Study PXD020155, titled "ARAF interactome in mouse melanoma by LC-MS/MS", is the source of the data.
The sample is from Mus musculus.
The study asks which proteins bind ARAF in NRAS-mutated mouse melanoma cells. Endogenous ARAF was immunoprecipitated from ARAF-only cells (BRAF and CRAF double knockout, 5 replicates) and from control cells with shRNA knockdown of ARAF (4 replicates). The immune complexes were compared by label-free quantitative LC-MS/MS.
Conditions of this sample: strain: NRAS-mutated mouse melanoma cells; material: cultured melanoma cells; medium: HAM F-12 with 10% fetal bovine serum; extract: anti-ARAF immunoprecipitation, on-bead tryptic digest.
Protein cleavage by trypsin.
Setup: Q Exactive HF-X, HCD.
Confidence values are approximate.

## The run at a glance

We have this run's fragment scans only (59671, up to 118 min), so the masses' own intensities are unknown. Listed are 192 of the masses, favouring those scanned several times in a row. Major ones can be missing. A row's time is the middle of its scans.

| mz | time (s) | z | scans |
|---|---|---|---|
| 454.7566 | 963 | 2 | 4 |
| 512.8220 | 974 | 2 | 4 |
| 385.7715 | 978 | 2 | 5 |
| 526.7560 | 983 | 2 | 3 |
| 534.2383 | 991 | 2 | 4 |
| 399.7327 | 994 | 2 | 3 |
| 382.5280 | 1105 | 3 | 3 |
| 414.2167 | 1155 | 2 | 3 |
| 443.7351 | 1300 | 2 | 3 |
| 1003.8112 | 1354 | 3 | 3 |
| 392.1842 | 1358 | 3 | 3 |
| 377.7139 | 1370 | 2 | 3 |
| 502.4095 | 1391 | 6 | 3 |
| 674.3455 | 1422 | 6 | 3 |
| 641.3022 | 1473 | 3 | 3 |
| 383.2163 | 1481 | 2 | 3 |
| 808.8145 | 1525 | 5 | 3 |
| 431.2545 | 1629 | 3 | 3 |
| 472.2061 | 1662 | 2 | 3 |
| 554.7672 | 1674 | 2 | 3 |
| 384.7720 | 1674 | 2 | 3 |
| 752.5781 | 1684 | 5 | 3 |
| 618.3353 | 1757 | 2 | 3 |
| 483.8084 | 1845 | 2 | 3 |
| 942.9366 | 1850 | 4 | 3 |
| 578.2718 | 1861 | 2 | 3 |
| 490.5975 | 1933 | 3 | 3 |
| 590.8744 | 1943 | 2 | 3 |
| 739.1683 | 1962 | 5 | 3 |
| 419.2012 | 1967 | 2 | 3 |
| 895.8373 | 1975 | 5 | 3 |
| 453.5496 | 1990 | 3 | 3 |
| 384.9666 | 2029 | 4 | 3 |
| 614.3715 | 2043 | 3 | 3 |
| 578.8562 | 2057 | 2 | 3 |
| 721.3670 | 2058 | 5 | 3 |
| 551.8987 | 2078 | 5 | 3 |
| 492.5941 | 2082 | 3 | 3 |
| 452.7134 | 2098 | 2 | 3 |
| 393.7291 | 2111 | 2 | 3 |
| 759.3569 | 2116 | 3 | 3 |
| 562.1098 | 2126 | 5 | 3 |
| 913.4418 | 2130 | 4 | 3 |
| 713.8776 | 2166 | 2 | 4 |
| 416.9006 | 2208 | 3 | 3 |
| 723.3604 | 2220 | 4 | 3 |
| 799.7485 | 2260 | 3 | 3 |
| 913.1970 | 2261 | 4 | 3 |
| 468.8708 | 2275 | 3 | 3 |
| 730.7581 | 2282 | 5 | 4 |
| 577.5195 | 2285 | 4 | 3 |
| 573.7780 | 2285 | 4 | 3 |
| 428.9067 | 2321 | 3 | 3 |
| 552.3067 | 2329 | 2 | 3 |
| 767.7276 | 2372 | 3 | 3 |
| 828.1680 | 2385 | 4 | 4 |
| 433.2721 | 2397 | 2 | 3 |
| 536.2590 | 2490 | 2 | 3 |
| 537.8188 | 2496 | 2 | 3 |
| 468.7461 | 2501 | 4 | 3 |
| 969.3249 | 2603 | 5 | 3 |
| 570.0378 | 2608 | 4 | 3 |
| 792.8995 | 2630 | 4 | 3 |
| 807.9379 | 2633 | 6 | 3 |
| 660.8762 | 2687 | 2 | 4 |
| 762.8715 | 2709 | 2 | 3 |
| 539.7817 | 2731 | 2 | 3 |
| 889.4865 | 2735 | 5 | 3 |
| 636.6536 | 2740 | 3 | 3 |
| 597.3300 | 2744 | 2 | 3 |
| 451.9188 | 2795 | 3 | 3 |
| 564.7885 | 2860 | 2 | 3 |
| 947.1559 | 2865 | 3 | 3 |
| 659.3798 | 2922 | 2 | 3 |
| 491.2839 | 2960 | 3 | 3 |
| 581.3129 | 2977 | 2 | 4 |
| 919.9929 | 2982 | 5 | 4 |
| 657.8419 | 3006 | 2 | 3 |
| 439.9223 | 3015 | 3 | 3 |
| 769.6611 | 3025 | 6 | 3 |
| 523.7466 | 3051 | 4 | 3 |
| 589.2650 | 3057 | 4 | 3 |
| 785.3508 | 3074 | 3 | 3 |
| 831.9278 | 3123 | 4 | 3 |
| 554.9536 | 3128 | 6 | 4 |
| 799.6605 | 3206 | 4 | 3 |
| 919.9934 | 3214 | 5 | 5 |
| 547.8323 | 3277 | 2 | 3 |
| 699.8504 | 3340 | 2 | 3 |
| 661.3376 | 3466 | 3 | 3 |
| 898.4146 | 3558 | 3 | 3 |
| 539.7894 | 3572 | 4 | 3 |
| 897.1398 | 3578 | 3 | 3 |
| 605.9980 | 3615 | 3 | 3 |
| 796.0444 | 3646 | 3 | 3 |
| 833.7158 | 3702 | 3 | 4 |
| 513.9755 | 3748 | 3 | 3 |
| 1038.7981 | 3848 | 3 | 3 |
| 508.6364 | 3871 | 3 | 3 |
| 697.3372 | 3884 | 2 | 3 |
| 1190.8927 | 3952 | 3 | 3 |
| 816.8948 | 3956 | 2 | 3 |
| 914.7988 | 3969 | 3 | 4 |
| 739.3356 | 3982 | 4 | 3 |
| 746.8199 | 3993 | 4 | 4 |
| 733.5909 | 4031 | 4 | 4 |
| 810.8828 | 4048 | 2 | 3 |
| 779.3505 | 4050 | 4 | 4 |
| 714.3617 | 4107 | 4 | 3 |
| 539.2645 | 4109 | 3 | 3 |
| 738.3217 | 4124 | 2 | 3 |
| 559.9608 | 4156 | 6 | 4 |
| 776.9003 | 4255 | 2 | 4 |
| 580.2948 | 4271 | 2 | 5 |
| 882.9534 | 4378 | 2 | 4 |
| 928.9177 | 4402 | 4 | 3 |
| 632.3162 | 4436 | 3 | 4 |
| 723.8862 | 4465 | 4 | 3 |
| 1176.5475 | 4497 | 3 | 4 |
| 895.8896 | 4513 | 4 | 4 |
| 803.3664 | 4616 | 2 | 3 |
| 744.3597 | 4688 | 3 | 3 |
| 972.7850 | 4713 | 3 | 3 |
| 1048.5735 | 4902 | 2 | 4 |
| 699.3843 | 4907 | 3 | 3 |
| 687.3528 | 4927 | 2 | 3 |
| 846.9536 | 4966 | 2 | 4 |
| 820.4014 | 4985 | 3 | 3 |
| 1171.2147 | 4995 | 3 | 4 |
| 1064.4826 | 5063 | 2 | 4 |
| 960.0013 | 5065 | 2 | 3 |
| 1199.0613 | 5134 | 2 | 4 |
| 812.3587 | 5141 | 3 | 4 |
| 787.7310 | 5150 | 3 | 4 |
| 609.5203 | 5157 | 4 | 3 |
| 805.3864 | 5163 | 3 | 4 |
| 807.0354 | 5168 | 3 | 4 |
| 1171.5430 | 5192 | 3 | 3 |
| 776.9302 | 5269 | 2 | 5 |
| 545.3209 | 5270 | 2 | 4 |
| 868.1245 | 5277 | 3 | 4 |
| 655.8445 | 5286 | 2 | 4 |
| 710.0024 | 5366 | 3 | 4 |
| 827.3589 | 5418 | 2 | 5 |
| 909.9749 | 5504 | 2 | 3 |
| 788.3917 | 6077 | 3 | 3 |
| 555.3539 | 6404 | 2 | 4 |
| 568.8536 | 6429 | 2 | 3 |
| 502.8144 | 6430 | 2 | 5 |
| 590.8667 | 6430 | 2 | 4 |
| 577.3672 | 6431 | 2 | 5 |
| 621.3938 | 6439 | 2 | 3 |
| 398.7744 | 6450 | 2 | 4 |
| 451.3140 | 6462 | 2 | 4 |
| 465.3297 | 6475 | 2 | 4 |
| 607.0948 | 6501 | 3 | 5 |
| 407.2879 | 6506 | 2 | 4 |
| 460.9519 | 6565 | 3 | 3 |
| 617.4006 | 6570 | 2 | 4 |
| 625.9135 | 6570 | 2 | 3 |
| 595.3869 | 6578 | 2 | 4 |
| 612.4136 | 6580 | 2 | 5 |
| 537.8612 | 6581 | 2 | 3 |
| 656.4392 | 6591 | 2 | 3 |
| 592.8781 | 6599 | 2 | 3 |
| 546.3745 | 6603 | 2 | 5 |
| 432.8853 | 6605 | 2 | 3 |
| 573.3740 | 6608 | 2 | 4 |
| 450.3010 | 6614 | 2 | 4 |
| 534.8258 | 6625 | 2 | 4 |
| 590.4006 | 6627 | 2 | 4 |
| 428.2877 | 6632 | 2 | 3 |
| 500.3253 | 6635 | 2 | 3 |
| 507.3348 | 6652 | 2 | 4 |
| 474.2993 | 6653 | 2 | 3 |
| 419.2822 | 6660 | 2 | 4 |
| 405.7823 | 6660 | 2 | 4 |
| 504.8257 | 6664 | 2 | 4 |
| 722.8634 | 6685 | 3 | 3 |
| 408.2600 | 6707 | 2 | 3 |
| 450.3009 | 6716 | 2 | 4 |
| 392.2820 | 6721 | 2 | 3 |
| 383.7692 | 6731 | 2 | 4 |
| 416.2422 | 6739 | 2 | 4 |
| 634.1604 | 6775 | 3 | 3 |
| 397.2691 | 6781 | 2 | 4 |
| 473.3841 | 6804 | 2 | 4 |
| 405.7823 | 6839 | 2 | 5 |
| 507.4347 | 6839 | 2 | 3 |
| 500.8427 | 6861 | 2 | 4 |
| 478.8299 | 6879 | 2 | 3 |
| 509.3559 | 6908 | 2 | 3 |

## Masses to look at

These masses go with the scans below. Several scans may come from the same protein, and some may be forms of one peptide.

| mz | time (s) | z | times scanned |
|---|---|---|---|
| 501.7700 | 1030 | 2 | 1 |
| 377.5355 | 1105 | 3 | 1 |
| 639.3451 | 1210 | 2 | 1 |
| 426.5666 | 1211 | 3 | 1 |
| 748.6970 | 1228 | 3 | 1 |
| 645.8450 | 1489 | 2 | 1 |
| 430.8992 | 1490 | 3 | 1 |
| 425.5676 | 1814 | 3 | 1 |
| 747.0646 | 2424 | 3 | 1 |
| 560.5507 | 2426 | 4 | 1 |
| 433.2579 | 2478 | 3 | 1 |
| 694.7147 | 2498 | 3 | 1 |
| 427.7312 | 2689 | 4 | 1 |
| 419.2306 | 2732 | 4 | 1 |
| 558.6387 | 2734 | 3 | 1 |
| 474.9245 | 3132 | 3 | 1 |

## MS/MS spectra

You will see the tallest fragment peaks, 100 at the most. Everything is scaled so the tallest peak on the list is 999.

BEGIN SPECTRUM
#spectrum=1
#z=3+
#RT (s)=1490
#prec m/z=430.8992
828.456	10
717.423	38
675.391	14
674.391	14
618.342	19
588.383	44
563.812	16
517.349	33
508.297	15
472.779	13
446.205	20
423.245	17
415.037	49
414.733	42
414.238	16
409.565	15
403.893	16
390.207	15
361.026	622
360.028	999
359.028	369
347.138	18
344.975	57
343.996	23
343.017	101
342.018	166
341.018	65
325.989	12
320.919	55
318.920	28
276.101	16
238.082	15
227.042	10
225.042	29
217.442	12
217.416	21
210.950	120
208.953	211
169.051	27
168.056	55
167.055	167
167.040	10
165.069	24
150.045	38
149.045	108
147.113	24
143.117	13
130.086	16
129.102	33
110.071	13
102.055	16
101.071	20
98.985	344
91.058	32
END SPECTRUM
Peptide call: M[Oxidation]QAVQEATRLK (prob. 90%)
Protein: Plectin (Plec, Q9QXS1)
Fragment annotation:
147.113: y1
517.349: y4
588.383: y5
717.423: y6
423.245: y7 2+
472.779: y8 2+
508.297: y9 2+
276.101: b2
347.138: b3
446.205: b4
129.102: y1-H2O
130.086: y1-NH3
828.456: y7-NH3
414.238: y7-H2O 2+
414.733: y7-NH3 2+
563.812: y10-NH3 2+
409.565: parent-CH4SO 3+
101.071: Q immonium
102.055: E immonium

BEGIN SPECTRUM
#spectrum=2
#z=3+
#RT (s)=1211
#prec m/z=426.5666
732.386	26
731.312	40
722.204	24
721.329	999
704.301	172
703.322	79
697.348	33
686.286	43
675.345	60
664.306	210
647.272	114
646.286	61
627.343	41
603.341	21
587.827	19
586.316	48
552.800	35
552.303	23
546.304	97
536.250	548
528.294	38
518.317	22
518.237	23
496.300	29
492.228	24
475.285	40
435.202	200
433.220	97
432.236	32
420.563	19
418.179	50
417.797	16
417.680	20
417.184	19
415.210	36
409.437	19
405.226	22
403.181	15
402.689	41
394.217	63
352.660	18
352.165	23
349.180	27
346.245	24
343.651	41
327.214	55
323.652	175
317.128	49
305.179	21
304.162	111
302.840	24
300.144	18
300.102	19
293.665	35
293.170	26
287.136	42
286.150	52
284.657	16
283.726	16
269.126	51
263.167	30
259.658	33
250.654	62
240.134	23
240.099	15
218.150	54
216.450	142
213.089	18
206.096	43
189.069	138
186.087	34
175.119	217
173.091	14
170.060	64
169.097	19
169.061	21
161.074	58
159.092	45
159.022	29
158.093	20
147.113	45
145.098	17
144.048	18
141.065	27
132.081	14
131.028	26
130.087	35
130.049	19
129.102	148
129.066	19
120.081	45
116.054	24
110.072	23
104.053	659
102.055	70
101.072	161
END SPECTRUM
Peptide call: ERFIEQEKAK (prob. 90%)
Protein: Plectin (Plec, Q9QXS1)
Fragment annotation:
147.113: y1
218.150: y2
346.245: y3
475.285: y4
603.341: y5
732.386: y6
286.150: b2
433.220: b3
546.304: b4
675.345: b5
129.102: y1-H2O
130.087: y1-NH3
586.316: y5-NH3
293.170: y5-H2O 2+
293.665: y5-NH3 2+
269.126: b2-NH3
415.210: b3-H2O
528.294: b4-H2O
102.055: a1
405.226: a3
420.563: parent-H2O 3+
101.072: Q immonium
120.081: F immonium
Likely co-fragmented peptide: MGQTMER [z=2] - y1 175.119, b2 189.069, y2 304.162, b3 317.128, y3 435.202, y4 536.250, y5 664.306, y6 721.329

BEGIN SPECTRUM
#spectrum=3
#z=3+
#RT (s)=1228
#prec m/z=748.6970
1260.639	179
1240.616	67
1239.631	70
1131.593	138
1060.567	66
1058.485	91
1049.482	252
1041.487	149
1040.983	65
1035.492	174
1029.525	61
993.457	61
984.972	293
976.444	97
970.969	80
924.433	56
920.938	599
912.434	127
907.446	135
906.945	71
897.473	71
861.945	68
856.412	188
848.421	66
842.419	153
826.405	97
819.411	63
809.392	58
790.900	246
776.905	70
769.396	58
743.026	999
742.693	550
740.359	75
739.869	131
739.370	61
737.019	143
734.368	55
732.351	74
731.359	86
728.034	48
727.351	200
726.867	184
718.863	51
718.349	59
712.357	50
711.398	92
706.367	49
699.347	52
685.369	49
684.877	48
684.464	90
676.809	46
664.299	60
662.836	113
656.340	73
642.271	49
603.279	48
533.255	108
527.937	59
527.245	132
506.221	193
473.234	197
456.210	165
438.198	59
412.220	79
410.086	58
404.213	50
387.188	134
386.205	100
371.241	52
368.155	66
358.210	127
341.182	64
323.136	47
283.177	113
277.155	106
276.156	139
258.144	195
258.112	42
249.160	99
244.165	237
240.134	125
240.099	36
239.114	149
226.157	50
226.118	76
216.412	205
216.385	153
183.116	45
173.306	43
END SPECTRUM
Peptide call: QLREEQQRQQQQMEQEK (prob. 99%)
Protein: Plectin (Plec, Q9QXS1)
Fragment annotation:
276.156: y2
404.213: y3
533.255: y4
664.299: y5
656.340: b5
662.836: b10 2+
726.867: b11 2+
790.900: b12 2+
856.412: b13 2+
920.938: b14 2+
984.972: b15 2+
1049.482: b16 2+
258.144: y2-H2O
386.205: y3-H2O
387.188: y3-NH3
993.457: y15-NH3 2+
718.349: b11-NH3 2+
912.434: b14-NH3 2+
976.444: b15-NH3 2+
1040.983: b16-NH3 2+
742.693: parent-H2O 3+
743.026: parent-NH3 3+
1041.487: b16-NH3 2+ 13C

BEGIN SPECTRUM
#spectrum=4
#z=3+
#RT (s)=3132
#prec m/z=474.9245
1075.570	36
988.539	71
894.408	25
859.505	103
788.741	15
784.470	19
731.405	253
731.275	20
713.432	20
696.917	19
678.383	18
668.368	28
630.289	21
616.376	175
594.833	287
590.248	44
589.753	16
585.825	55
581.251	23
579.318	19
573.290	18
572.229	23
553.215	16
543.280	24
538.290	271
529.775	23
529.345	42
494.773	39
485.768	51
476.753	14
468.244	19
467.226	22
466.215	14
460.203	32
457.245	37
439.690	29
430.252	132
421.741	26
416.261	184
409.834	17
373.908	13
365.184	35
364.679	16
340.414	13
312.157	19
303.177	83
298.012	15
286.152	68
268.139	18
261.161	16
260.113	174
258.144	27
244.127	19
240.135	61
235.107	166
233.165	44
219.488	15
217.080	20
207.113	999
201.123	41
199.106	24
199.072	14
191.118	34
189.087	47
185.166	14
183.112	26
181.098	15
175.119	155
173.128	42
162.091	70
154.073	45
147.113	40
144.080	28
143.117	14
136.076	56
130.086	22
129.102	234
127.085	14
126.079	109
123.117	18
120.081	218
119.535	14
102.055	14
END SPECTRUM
Peptide call: SFLSEKDSLLQR (prob. 99%)
Protein: Plectin (Plec, Q9QXS1)
Fragment annotation:
175.119: y1
303.177: y2
416.261: y3
529.345: y4
616.376: y5
731.405: y6
859.505: y7
430.252: y7 2+
988.539: y8
494.773: y8 2+
1075.570: y9
538.290: y9 2+
594.833: y10 2+
668.368: y11 2+
235.107: b2
286.152: y2-NH3
421.741: y7-NH3 2+
485.768: y8-H2O 2+
529.775: y9-NH3 2+
585.825: y10-H2O 2+
207.113: a2
173.128: int(LS-CO)
183.112: int(LS-H2O)
189.087: int(SE-CO)
199.072: int(SE-H2O)
201.123: int(LS)
217.080: int(SE)
233.165: int(FL-CO)
240.135: int(EK-H2O)
244.127: int(KD)
258.144: int(EK)
261.161: int(FL)
460.203: int(SEKD)
102.055: E immonium
120.081: F immonium

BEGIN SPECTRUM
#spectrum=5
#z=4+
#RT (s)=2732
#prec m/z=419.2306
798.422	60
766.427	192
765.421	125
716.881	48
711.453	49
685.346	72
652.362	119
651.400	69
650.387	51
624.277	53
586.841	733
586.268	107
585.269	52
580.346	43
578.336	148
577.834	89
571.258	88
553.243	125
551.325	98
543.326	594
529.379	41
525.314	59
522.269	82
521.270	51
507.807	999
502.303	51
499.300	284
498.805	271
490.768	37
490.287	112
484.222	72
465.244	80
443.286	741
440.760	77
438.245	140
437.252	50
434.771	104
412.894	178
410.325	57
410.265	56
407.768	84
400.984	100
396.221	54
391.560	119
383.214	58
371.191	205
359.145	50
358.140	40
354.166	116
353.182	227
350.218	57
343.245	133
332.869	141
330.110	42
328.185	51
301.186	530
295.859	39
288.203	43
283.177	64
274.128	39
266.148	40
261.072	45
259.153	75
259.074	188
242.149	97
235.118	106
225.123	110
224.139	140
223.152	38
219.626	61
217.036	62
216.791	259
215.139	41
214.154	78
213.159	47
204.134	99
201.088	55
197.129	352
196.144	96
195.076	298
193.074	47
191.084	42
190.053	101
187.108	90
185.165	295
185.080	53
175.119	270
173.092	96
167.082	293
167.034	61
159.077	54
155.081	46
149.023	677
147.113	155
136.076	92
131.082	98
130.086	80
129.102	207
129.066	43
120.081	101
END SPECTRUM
Peptide call: QLEMSAEAERLKLR (prob. 99%)
Protein: Plectin (Plec, Q9QXS1)
Fragment annotation:
175.119: y1
288.203: y2
529.379: y4
343.245: y5 2+
407.768: y6 2+
443.286: y7 2+
295.859: y7 3+
507.807: y8 2+
543.326: y9 2+
586.841: y10 2+
391.560: y10 3+
652.362: y11 2+
716.881: y12 2+
242.149: b2
371.191: b3
434.771: y7-NH3 2+
498.805: y8-H2O 2+
577.834: y10-H2O 2+
224.139: b2-H2O
225.123: b2-NH3
353.182: b3-H2O
354.166: b3-NH3
484.222: b4-H2O
571.258: b5-H2O
685.346: b12-NH3 2+
214.154: a2
131.082: int(SA-CO)
159.077: int(SA)
173.092: int(AE-CO)
201.088: int(AE)

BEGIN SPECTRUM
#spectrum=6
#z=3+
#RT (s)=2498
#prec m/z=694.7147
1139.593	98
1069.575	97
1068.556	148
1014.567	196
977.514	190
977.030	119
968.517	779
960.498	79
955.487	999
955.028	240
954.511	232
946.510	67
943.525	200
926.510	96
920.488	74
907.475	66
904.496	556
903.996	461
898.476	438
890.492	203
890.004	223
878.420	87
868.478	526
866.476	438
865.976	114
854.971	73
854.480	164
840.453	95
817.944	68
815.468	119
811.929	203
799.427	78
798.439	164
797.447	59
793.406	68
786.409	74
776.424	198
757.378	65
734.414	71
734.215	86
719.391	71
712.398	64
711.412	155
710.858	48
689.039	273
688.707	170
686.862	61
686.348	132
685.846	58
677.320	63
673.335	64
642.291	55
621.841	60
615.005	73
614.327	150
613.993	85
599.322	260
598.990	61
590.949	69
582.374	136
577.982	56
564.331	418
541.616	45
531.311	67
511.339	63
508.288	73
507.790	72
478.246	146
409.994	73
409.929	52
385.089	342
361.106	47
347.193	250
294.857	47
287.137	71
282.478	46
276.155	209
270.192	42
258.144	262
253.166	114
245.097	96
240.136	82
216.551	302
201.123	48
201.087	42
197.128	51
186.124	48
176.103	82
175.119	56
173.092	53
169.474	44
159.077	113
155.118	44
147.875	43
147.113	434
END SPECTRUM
Peptide call: LRQLAEEDLAQQRALAEK (prob. 99%)
Protein: Plectin (Plec, Q9QXS1)
Fragment annotation:
147.113: y1
276.155: y2
347.193: y3
531.311: y5
815.468: y7
943.525: y8
1014.567: y9
507.790: y9 2+
564.331: y10 2+
621.841: y11 2+
786.409: y14 2+
270.192: b2
511.339: b4
582.374: b5
711.412: b6
840.453: b7
955.487: b8
478.246: b8 2+
1068.556: b9
1139.593: b10
776.424: b13 2+
811.929: b14 2+
868.478: b15 2+
903.996: b16 2+
968.517: b17 2+
258.144: y2-H2O
797.447: y7-H2O
798.439: y7-NH3
926.510: y8-NH3
898.476: y16-NH3 2+
253.166: b2-NH3
688.707: parent-H2O 3+
689.039: parent-NH3 3+
173.092: int(AE-CO)
201.087: int(AE)
508.288: y9 2+ 13C
904.496: b16 2+ 13C

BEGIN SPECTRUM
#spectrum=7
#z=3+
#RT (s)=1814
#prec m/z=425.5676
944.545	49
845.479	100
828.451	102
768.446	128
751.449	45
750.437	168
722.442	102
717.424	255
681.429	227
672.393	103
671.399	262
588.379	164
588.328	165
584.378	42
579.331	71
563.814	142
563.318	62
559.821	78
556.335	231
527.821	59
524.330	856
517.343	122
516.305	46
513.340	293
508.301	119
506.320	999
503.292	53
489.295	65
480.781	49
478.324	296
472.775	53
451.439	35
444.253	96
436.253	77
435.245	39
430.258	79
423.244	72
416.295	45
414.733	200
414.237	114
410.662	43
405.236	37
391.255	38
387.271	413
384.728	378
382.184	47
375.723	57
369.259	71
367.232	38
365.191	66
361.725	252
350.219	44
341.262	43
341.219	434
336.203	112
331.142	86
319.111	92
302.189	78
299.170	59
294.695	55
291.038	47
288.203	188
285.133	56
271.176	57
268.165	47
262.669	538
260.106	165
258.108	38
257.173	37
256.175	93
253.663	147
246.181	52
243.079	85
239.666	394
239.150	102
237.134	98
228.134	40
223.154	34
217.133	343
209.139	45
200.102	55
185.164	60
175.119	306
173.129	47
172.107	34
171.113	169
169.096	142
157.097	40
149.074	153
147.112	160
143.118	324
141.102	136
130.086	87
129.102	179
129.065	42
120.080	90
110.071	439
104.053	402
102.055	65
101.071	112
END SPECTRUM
Compared with scan 1, this peptide measures about 15.99 Da lighter. The peaks in common include scan 1's y1, y4, y5, y6, y7 2+, y8 2+ and y9 2+. Shifted by that mass: scan 1's b2 to 260.106, b3 to 331.142.
Peptide call: MQAVQEATRLK (prob. 99%)
Protein: Plectin (Plec, Q9QXS1)
Fragment annotation:
147.112: y1
416.295: y3
517.343: y4
588.379: y5
294.695: y5 2+
717.424: y6
845.479: y7
423.244: y7 2+
944.545: y8
472.775: y8 2+
508.301: y9 2+
260.106: b2
331.142: b3
129.102: y1-H2O
130.086: y1-NH3
828.451: y7-NH3
414.237: y7-H2O 2+
414.733: y7-NH3 2+
563.318: y10-H2O 2+
563.814: y10-NH3 2+
243.079: b2-NH3
101.071: Q immonium
102.055: E immonium
104.053: M immonium
Likely co-fragmented peptide: VRLHPFHVIR [z=3] - y1 175.119, b2 256.175, y2 288.203, b3 369.259, y3 387.271, b4 506.320, y4 524.330, y5 671.399, b6 750.437, y6 768.446

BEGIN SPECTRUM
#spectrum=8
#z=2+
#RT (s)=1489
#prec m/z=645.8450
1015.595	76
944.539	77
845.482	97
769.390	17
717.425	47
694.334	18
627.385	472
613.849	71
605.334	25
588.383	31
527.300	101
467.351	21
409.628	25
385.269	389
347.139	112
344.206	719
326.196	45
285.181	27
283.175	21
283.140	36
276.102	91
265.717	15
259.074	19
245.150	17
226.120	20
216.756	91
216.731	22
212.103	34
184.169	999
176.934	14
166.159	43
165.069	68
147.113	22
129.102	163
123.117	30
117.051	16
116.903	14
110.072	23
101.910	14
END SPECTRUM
The same neutral mass as scan 1, in a different charge state and at about the same time. The peaks in common include scan 1's b2, b3, y1, y5 and y6.
Peptide call: M[Oxidation]QAVQEATRLK (prob. 90%)
Protein: Plectin (Plec, Q9QXS1)
Fragment annotation:
147.113: y1
588.383: y5
717.425: y6
845.482: y7
1015.595: y9
276.102: b2
347.139: b3
129.102: y1-H2O
212.103: b2-CH4SO
259.074: b2-NH3
283.140: b3-CH4SO
613.849: parent-CH4SO 2+

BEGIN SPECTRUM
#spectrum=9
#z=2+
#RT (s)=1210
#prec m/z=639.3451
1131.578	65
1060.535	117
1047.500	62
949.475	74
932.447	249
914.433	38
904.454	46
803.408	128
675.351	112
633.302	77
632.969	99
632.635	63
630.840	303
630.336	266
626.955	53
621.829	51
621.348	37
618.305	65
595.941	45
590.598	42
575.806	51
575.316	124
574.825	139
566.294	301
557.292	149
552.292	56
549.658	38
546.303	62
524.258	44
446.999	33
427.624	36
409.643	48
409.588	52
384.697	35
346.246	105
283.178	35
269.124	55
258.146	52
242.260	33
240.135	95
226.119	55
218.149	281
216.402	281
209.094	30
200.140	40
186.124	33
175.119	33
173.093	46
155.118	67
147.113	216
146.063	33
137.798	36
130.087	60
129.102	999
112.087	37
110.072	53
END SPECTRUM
The same neutral mass as scan 2, at another charge and at about the same time. Shared peaks include that scan's b4, b5, y1, y2 and y3.
Peptide call: ERFIEQEKAK (prob. 99%)
Protein: Plectin (Plec, Q9QXS1)
Fragment annotation:
147.113: y1
218.149: y2
346.246: y3
574.825: y9 2+
546.303: b4
675.351: b5
803.408: b6
932.447: b7
1060.535: b8
1131.578: b9
566.294: b9 2+
129.102: y1-H2O
130.087: y1-NH3
200.140: y2-H2O
269.124: b2-NH3
914.433: b7-H2O
557.292: b9-H2O 2+
904.454: a7
630.336: parent-H2O 2+
240.135: int(EK-H2O)
258.146: int(EK)
112.087: R-NH3 immonium
630.840: parent-H2O 2+ 13C

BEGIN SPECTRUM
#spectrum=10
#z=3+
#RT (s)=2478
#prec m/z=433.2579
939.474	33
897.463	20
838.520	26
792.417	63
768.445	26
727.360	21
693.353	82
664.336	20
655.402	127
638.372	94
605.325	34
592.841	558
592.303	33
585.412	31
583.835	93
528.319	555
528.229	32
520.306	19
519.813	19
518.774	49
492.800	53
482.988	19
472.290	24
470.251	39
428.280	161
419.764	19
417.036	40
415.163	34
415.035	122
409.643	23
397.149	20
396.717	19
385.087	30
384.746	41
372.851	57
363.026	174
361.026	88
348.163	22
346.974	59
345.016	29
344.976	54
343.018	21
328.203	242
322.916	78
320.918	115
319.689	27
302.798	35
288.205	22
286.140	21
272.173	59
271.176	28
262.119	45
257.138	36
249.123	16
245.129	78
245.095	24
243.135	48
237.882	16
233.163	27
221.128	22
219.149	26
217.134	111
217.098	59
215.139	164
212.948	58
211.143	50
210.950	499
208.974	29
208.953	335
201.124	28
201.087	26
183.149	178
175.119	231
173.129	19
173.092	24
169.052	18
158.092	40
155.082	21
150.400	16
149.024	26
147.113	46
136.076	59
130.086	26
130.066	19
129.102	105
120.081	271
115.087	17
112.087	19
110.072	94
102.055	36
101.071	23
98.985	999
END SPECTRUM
Peptide call: IEAENRALILR (prob. 99%)
Protein: Plectin (Plec, Q9QXS1)
Fragment annotation:
175.119: y1
288.205: y2
585.412: y5
428.280: y7 2+
492.800: y8 2+
528.319: y9 2+
592.841: y10 2+
243.135: b2
158.092: y1-NH3
271.176: y2-NH3
838.520: y7-NH3
419.764: y7-NH3 2+
519.813: y9-NH3 2+
583.835: y10-H2O 2+
215.139: a2
102.055: E immonium
112.087: R-NH3 immonium

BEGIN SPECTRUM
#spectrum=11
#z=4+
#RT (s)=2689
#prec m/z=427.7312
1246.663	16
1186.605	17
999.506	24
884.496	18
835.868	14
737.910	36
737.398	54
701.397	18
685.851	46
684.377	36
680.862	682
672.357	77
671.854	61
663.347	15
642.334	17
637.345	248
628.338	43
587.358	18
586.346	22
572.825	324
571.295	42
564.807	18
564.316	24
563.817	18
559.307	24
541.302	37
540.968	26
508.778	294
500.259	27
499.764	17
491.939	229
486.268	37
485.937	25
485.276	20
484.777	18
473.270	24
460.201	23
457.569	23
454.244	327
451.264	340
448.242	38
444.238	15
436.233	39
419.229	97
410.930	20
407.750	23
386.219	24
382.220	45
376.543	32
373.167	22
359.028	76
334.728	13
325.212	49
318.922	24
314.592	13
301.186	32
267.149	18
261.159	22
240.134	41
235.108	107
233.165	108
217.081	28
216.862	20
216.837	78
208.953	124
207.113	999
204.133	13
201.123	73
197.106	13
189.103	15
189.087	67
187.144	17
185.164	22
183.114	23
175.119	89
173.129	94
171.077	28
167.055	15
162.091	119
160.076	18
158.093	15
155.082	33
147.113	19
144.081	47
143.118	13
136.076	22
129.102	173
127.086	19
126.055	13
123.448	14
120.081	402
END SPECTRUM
Compared with scan 4, the neutral mass is about 285.14 Da heavier. The peaks in common include that scan's b2 and y1. Moved by the same mass, divided by the ion's charge: that scan's y7 2+ to 572.825 (y9 2+ here), y8 2+ to 637.345 (y10 2+ here), y9 2+ to 680.862 (y11 2+ here), y10 2+ to 737.398 (y12 2+ here).
Peptide call: SFLSEKDSLLQRER (prob. 99%)
Protein: Plectin (Plec, Q9QXS1)
Fragment annotation:
175.119: y1
407.750: y6 2+
451.264: y7 2+
508.778: y8 2+
572.825: y9 2+
382.220: y9 3+
637.345: y10 2+
680.862: y11 2+
454.244: y11 3+
737.398: y12 2+
491.939: y12 3+
235.108: b2
158.093: y1-NH3
571.295: y4-NH3
684.377: y5-NH3
884.496: y7-NH3
500.259: y8-NH3 2+
563.817: y9-H2O 2+
564.316: y9-NH3 2+
628.338: y10-H2O 2+
671.854: y11-H2O 2+
207.113: a2
173.129: int(LS-CO)
183.114: int(LS-H2O)
189.087: int(SE-CO)
201.123: int(LS)
217.081: int(SE)
233.165: int(FL-CO)
261.159: int(FL)
460.201: int(SEKD)
120.081: F immonium
672.357: y11-H2O 2+ 13C

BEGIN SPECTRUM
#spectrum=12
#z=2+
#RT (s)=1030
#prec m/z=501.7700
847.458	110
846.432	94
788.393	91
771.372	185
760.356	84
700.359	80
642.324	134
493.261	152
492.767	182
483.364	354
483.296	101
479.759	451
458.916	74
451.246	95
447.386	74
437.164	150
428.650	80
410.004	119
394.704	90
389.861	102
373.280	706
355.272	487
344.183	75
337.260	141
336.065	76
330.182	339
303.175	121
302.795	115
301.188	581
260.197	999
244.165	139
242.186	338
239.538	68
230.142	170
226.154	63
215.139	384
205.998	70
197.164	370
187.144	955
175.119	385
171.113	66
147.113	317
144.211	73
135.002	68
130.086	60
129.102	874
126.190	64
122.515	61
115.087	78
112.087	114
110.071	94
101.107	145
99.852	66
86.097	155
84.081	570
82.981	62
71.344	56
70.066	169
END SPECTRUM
Peptide call: TLEAERQR (prob. 95%)
Protein: Plectin (Plec, Q9QXS1)
Fragment annotation:
175.119: y1
303.175: y2
330.182: y5 2+
788.393: y6
394.704: y6 2+
451.246: y7 2+
215.139: b2
344.183: b3
700.359: b6
642.324: y5-NH3
771.372: y6-NH3
187.144: a2
492.767: parent-H2O 2+
493.261: parent-NH3 2+
86.097: L/I immonium
112.087: R-NH3 immonium

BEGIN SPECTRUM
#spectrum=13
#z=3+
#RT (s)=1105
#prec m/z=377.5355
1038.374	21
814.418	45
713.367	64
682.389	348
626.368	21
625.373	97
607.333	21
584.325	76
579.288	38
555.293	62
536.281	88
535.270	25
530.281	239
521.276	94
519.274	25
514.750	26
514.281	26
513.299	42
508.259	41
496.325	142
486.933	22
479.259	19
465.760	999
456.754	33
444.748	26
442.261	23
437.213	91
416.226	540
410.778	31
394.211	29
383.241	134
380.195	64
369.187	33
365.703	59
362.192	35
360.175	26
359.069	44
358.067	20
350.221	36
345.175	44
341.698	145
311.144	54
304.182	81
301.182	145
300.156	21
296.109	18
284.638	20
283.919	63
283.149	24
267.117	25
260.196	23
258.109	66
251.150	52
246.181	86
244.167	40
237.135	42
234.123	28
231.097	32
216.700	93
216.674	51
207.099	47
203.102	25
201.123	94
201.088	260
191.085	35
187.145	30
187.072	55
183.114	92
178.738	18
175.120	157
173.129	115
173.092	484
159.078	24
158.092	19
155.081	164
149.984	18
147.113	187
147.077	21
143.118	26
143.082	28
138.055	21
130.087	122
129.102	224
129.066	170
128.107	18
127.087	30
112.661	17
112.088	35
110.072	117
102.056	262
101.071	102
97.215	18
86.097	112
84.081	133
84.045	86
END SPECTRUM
Peptide call: AEVTEAARQR (prob. 99%)
Protein: Plectin (Plec, Q9QXS1)
Fragment annotation:
175.120: y1
301.182: y5 2+
365.703: y6 2+
416.226: y7 2+
465.760: y8 2+
530.281: y9 2+
201.088: b2
300.156: b3
158.092: y1-NH3
584.325: y5-NH3
713.367: y6-NH3
814.418: y7-NH3
456.754: y8-H2O 2+
521.276: y9-H2O 2+
173.092: a2
84.045: E-H2O immonium
101.071: Q immonium
102.056: E immonium
112.088: R-NH3 immonium
Likely co-fragmented peptide: AGEIHVK [z=2] - b2 129.066, y1 147.113, y2 246.181, b3 258.109, y3 383.241, y4 496.325, y5 625.373, y6 682.389

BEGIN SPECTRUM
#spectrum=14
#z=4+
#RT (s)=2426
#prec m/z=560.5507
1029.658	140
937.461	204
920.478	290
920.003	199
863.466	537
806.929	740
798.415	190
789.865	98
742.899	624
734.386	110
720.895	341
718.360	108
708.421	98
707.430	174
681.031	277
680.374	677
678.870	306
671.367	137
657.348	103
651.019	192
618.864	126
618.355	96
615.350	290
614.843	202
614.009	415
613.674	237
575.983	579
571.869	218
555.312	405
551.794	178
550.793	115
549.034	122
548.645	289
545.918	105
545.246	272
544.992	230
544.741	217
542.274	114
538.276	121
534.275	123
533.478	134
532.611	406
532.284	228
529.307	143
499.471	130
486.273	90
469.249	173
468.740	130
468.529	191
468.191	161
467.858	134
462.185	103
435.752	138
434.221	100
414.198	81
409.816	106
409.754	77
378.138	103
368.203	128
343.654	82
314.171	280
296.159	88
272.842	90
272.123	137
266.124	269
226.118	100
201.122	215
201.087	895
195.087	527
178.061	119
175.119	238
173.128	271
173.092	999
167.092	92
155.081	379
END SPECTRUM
Peptide call: AEAELLQQQKELAQEQARR (prob. 99%)
Protein: Plectin (Plec, Q9QXS1)
Fragment annotation:
175.119: y1
486.273: y8 2+
550.793: y9 2+
614.843: y10 2+
678.870: y11 2+
742.899: y12 2+
806.929: y13 2+
863.466: y14 2+
575.983: y14 3+
920.003: y15 2+
613.674: y15 3+
680.374: y17 3+
201.087: b2
272.123: b3
542.274: y9-NH3 2+
734.386: y12-NH3 2+
798.415: y13-NH3 2+
173.092: a2
296.159: int(AEL-H2O)
314.171: int(AEL)
614.009: y15 3+ 13C

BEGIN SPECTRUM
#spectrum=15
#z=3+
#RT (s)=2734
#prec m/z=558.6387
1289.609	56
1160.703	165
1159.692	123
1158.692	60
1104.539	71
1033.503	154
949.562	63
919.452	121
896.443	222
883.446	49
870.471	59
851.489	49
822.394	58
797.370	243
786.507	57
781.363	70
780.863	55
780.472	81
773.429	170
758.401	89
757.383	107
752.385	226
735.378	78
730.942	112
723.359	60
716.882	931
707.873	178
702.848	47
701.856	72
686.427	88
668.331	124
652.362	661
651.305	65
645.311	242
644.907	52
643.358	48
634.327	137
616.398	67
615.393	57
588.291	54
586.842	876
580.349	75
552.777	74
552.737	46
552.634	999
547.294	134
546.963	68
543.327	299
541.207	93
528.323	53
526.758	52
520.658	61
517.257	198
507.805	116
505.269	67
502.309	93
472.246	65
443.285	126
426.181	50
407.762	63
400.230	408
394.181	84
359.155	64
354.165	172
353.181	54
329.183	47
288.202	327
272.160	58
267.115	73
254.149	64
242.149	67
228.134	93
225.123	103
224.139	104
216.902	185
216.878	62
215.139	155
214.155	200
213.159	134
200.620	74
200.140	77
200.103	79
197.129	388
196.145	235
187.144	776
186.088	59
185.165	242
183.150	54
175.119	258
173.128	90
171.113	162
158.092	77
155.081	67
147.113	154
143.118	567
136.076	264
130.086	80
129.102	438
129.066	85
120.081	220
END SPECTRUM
The same neutral mass as scan 5, at another charge and at about the same time. Shared peaks include that scan's y2, y6 2+, y7 2+, y8 2+, y9 2+, y10 2+, y11 2+ and y12 2+.
Peptide call: QLEMSAEAERLKLR (prob. 99%)
Protein: Plectin (Plec, Q9QXS1)
Fragment annotation:
175.119: y1
288.202: y2
407.762: y6 2+
443.285: y7 2+
507.805: y8 2+
543.327: y9 2+
586.842: y10 2+
652.362: y11 2+
716.882: y12 2+
773.429: y13 2+
242.149: b2
158.092: y1-NH3
200.140: y3-NH3 2+
643.358: y11-H2O 2+
707.873: y12-H2O 2+
224.139: b2-H2O
225.123: b2-NH3
353.181: b3-H2O
354.165: b3-NH3
214.155: a2
552.634: parent-H2O 3+
359.155: int(SAEA)

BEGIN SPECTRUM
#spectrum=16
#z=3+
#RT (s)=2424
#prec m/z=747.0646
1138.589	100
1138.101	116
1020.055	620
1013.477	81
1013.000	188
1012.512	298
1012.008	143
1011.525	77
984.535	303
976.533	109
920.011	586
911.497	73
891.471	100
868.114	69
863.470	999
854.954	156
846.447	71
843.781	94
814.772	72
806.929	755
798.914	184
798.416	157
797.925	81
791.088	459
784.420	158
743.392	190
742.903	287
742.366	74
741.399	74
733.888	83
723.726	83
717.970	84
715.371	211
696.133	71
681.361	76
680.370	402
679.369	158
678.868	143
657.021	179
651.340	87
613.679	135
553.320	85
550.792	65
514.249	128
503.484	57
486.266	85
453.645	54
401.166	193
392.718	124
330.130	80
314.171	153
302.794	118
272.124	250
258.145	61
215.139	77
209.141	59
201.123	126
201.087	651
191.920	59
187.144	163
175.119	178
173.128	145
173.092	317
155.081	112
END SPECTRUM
Same neutral mass as scan 14, at another charge and at about the same time. Recurring here: scan 14's y8 2+, y9 2+, y11 2+, y12 2+, y13 2+, y14 2+, y15 2+ and y17 3+.
Peptide call: AEAELLQQQKELAQEQARR (prob. 99%)
Protein: Plectin (Plec, Q9QXS1)
Fragment annotation:
175.119: y1
486.266: y8 2+
550.792: y9 2+
678.868: y11 2+
742.903: y12 2+
806.929: y13 2+
863.470: y14 2+
920.011: y15 2+
984.535: y16 2+
1020.055: y17 2+
680.370: y17 3+
201.087: b2
272.124: b3
401.166: b4
514.249: b5
733.888: y12-H2O 2+
797.925: y13-H2O 2+
798.416: y13-NH3 2+
854.954: y14-NH3 2+
911.497: y15-NH3 2+
173.092: a2
258.145: int(KE)
314.171: int(AEL)
330.130: int(EAE)
679.369: y11 2+ 13C
798.914: y13-NH3 2+ 13C

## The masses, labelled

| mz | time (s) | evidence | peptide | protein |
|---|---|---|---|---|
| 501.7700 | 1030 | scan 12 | TLEAERQR | Plec |
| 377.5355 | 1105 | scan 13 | AEVTEAARQR | Plec |
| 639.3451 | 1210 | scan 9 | ERFIEQEKAK | Plec |
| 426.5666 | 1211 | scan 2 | ERFIEQEKAK | Plec |
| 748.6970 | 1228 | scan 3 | QLREEQQRQQQQMEQEK | Plec |
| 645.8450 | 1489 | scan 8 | M[Oxidation]QAVQEATRLK | Plec |
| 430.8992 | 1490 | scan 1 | M[Oxidation]QAVQEATRLK | Plec |
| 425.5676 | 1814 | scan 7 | MQAVQEATRLK | Plec |
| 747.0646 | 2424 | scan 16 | AEAELLQQQKELAQEQARR | Plec |
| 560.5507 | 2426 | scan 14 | AEAELLQQQKELAQEQARR | Plec |
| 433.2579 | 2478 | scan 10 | IEAENRALILR | Plec |
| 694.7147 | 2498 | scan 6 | LRQLAEEDLAQQRALAEK | Plec |
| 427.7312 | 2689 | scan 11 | SFLSEKDSLLQRER | Plec |
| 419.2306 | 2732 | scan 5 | QLEMSAEAERLKLR | Plec |
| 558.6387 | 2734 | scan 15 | QLEMSAEAERLKLR | Plec |
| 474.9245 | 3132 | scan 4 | SFLSEKDSLLQR | Plec |

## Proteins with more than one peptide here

- Scans 1, 2, 3, 4, 5, 6, 7, 8, 9, 10, 11, 12, 13, 14, 15 and 16: 11 peptides of Plectin (Plec, Q9QXS1). These scans cover residues 2359-2368, 2392-2402, 2438-2455, 2461-2490, 2512-2533, 2639-2660 and 2674-2690 of its 4691 residues.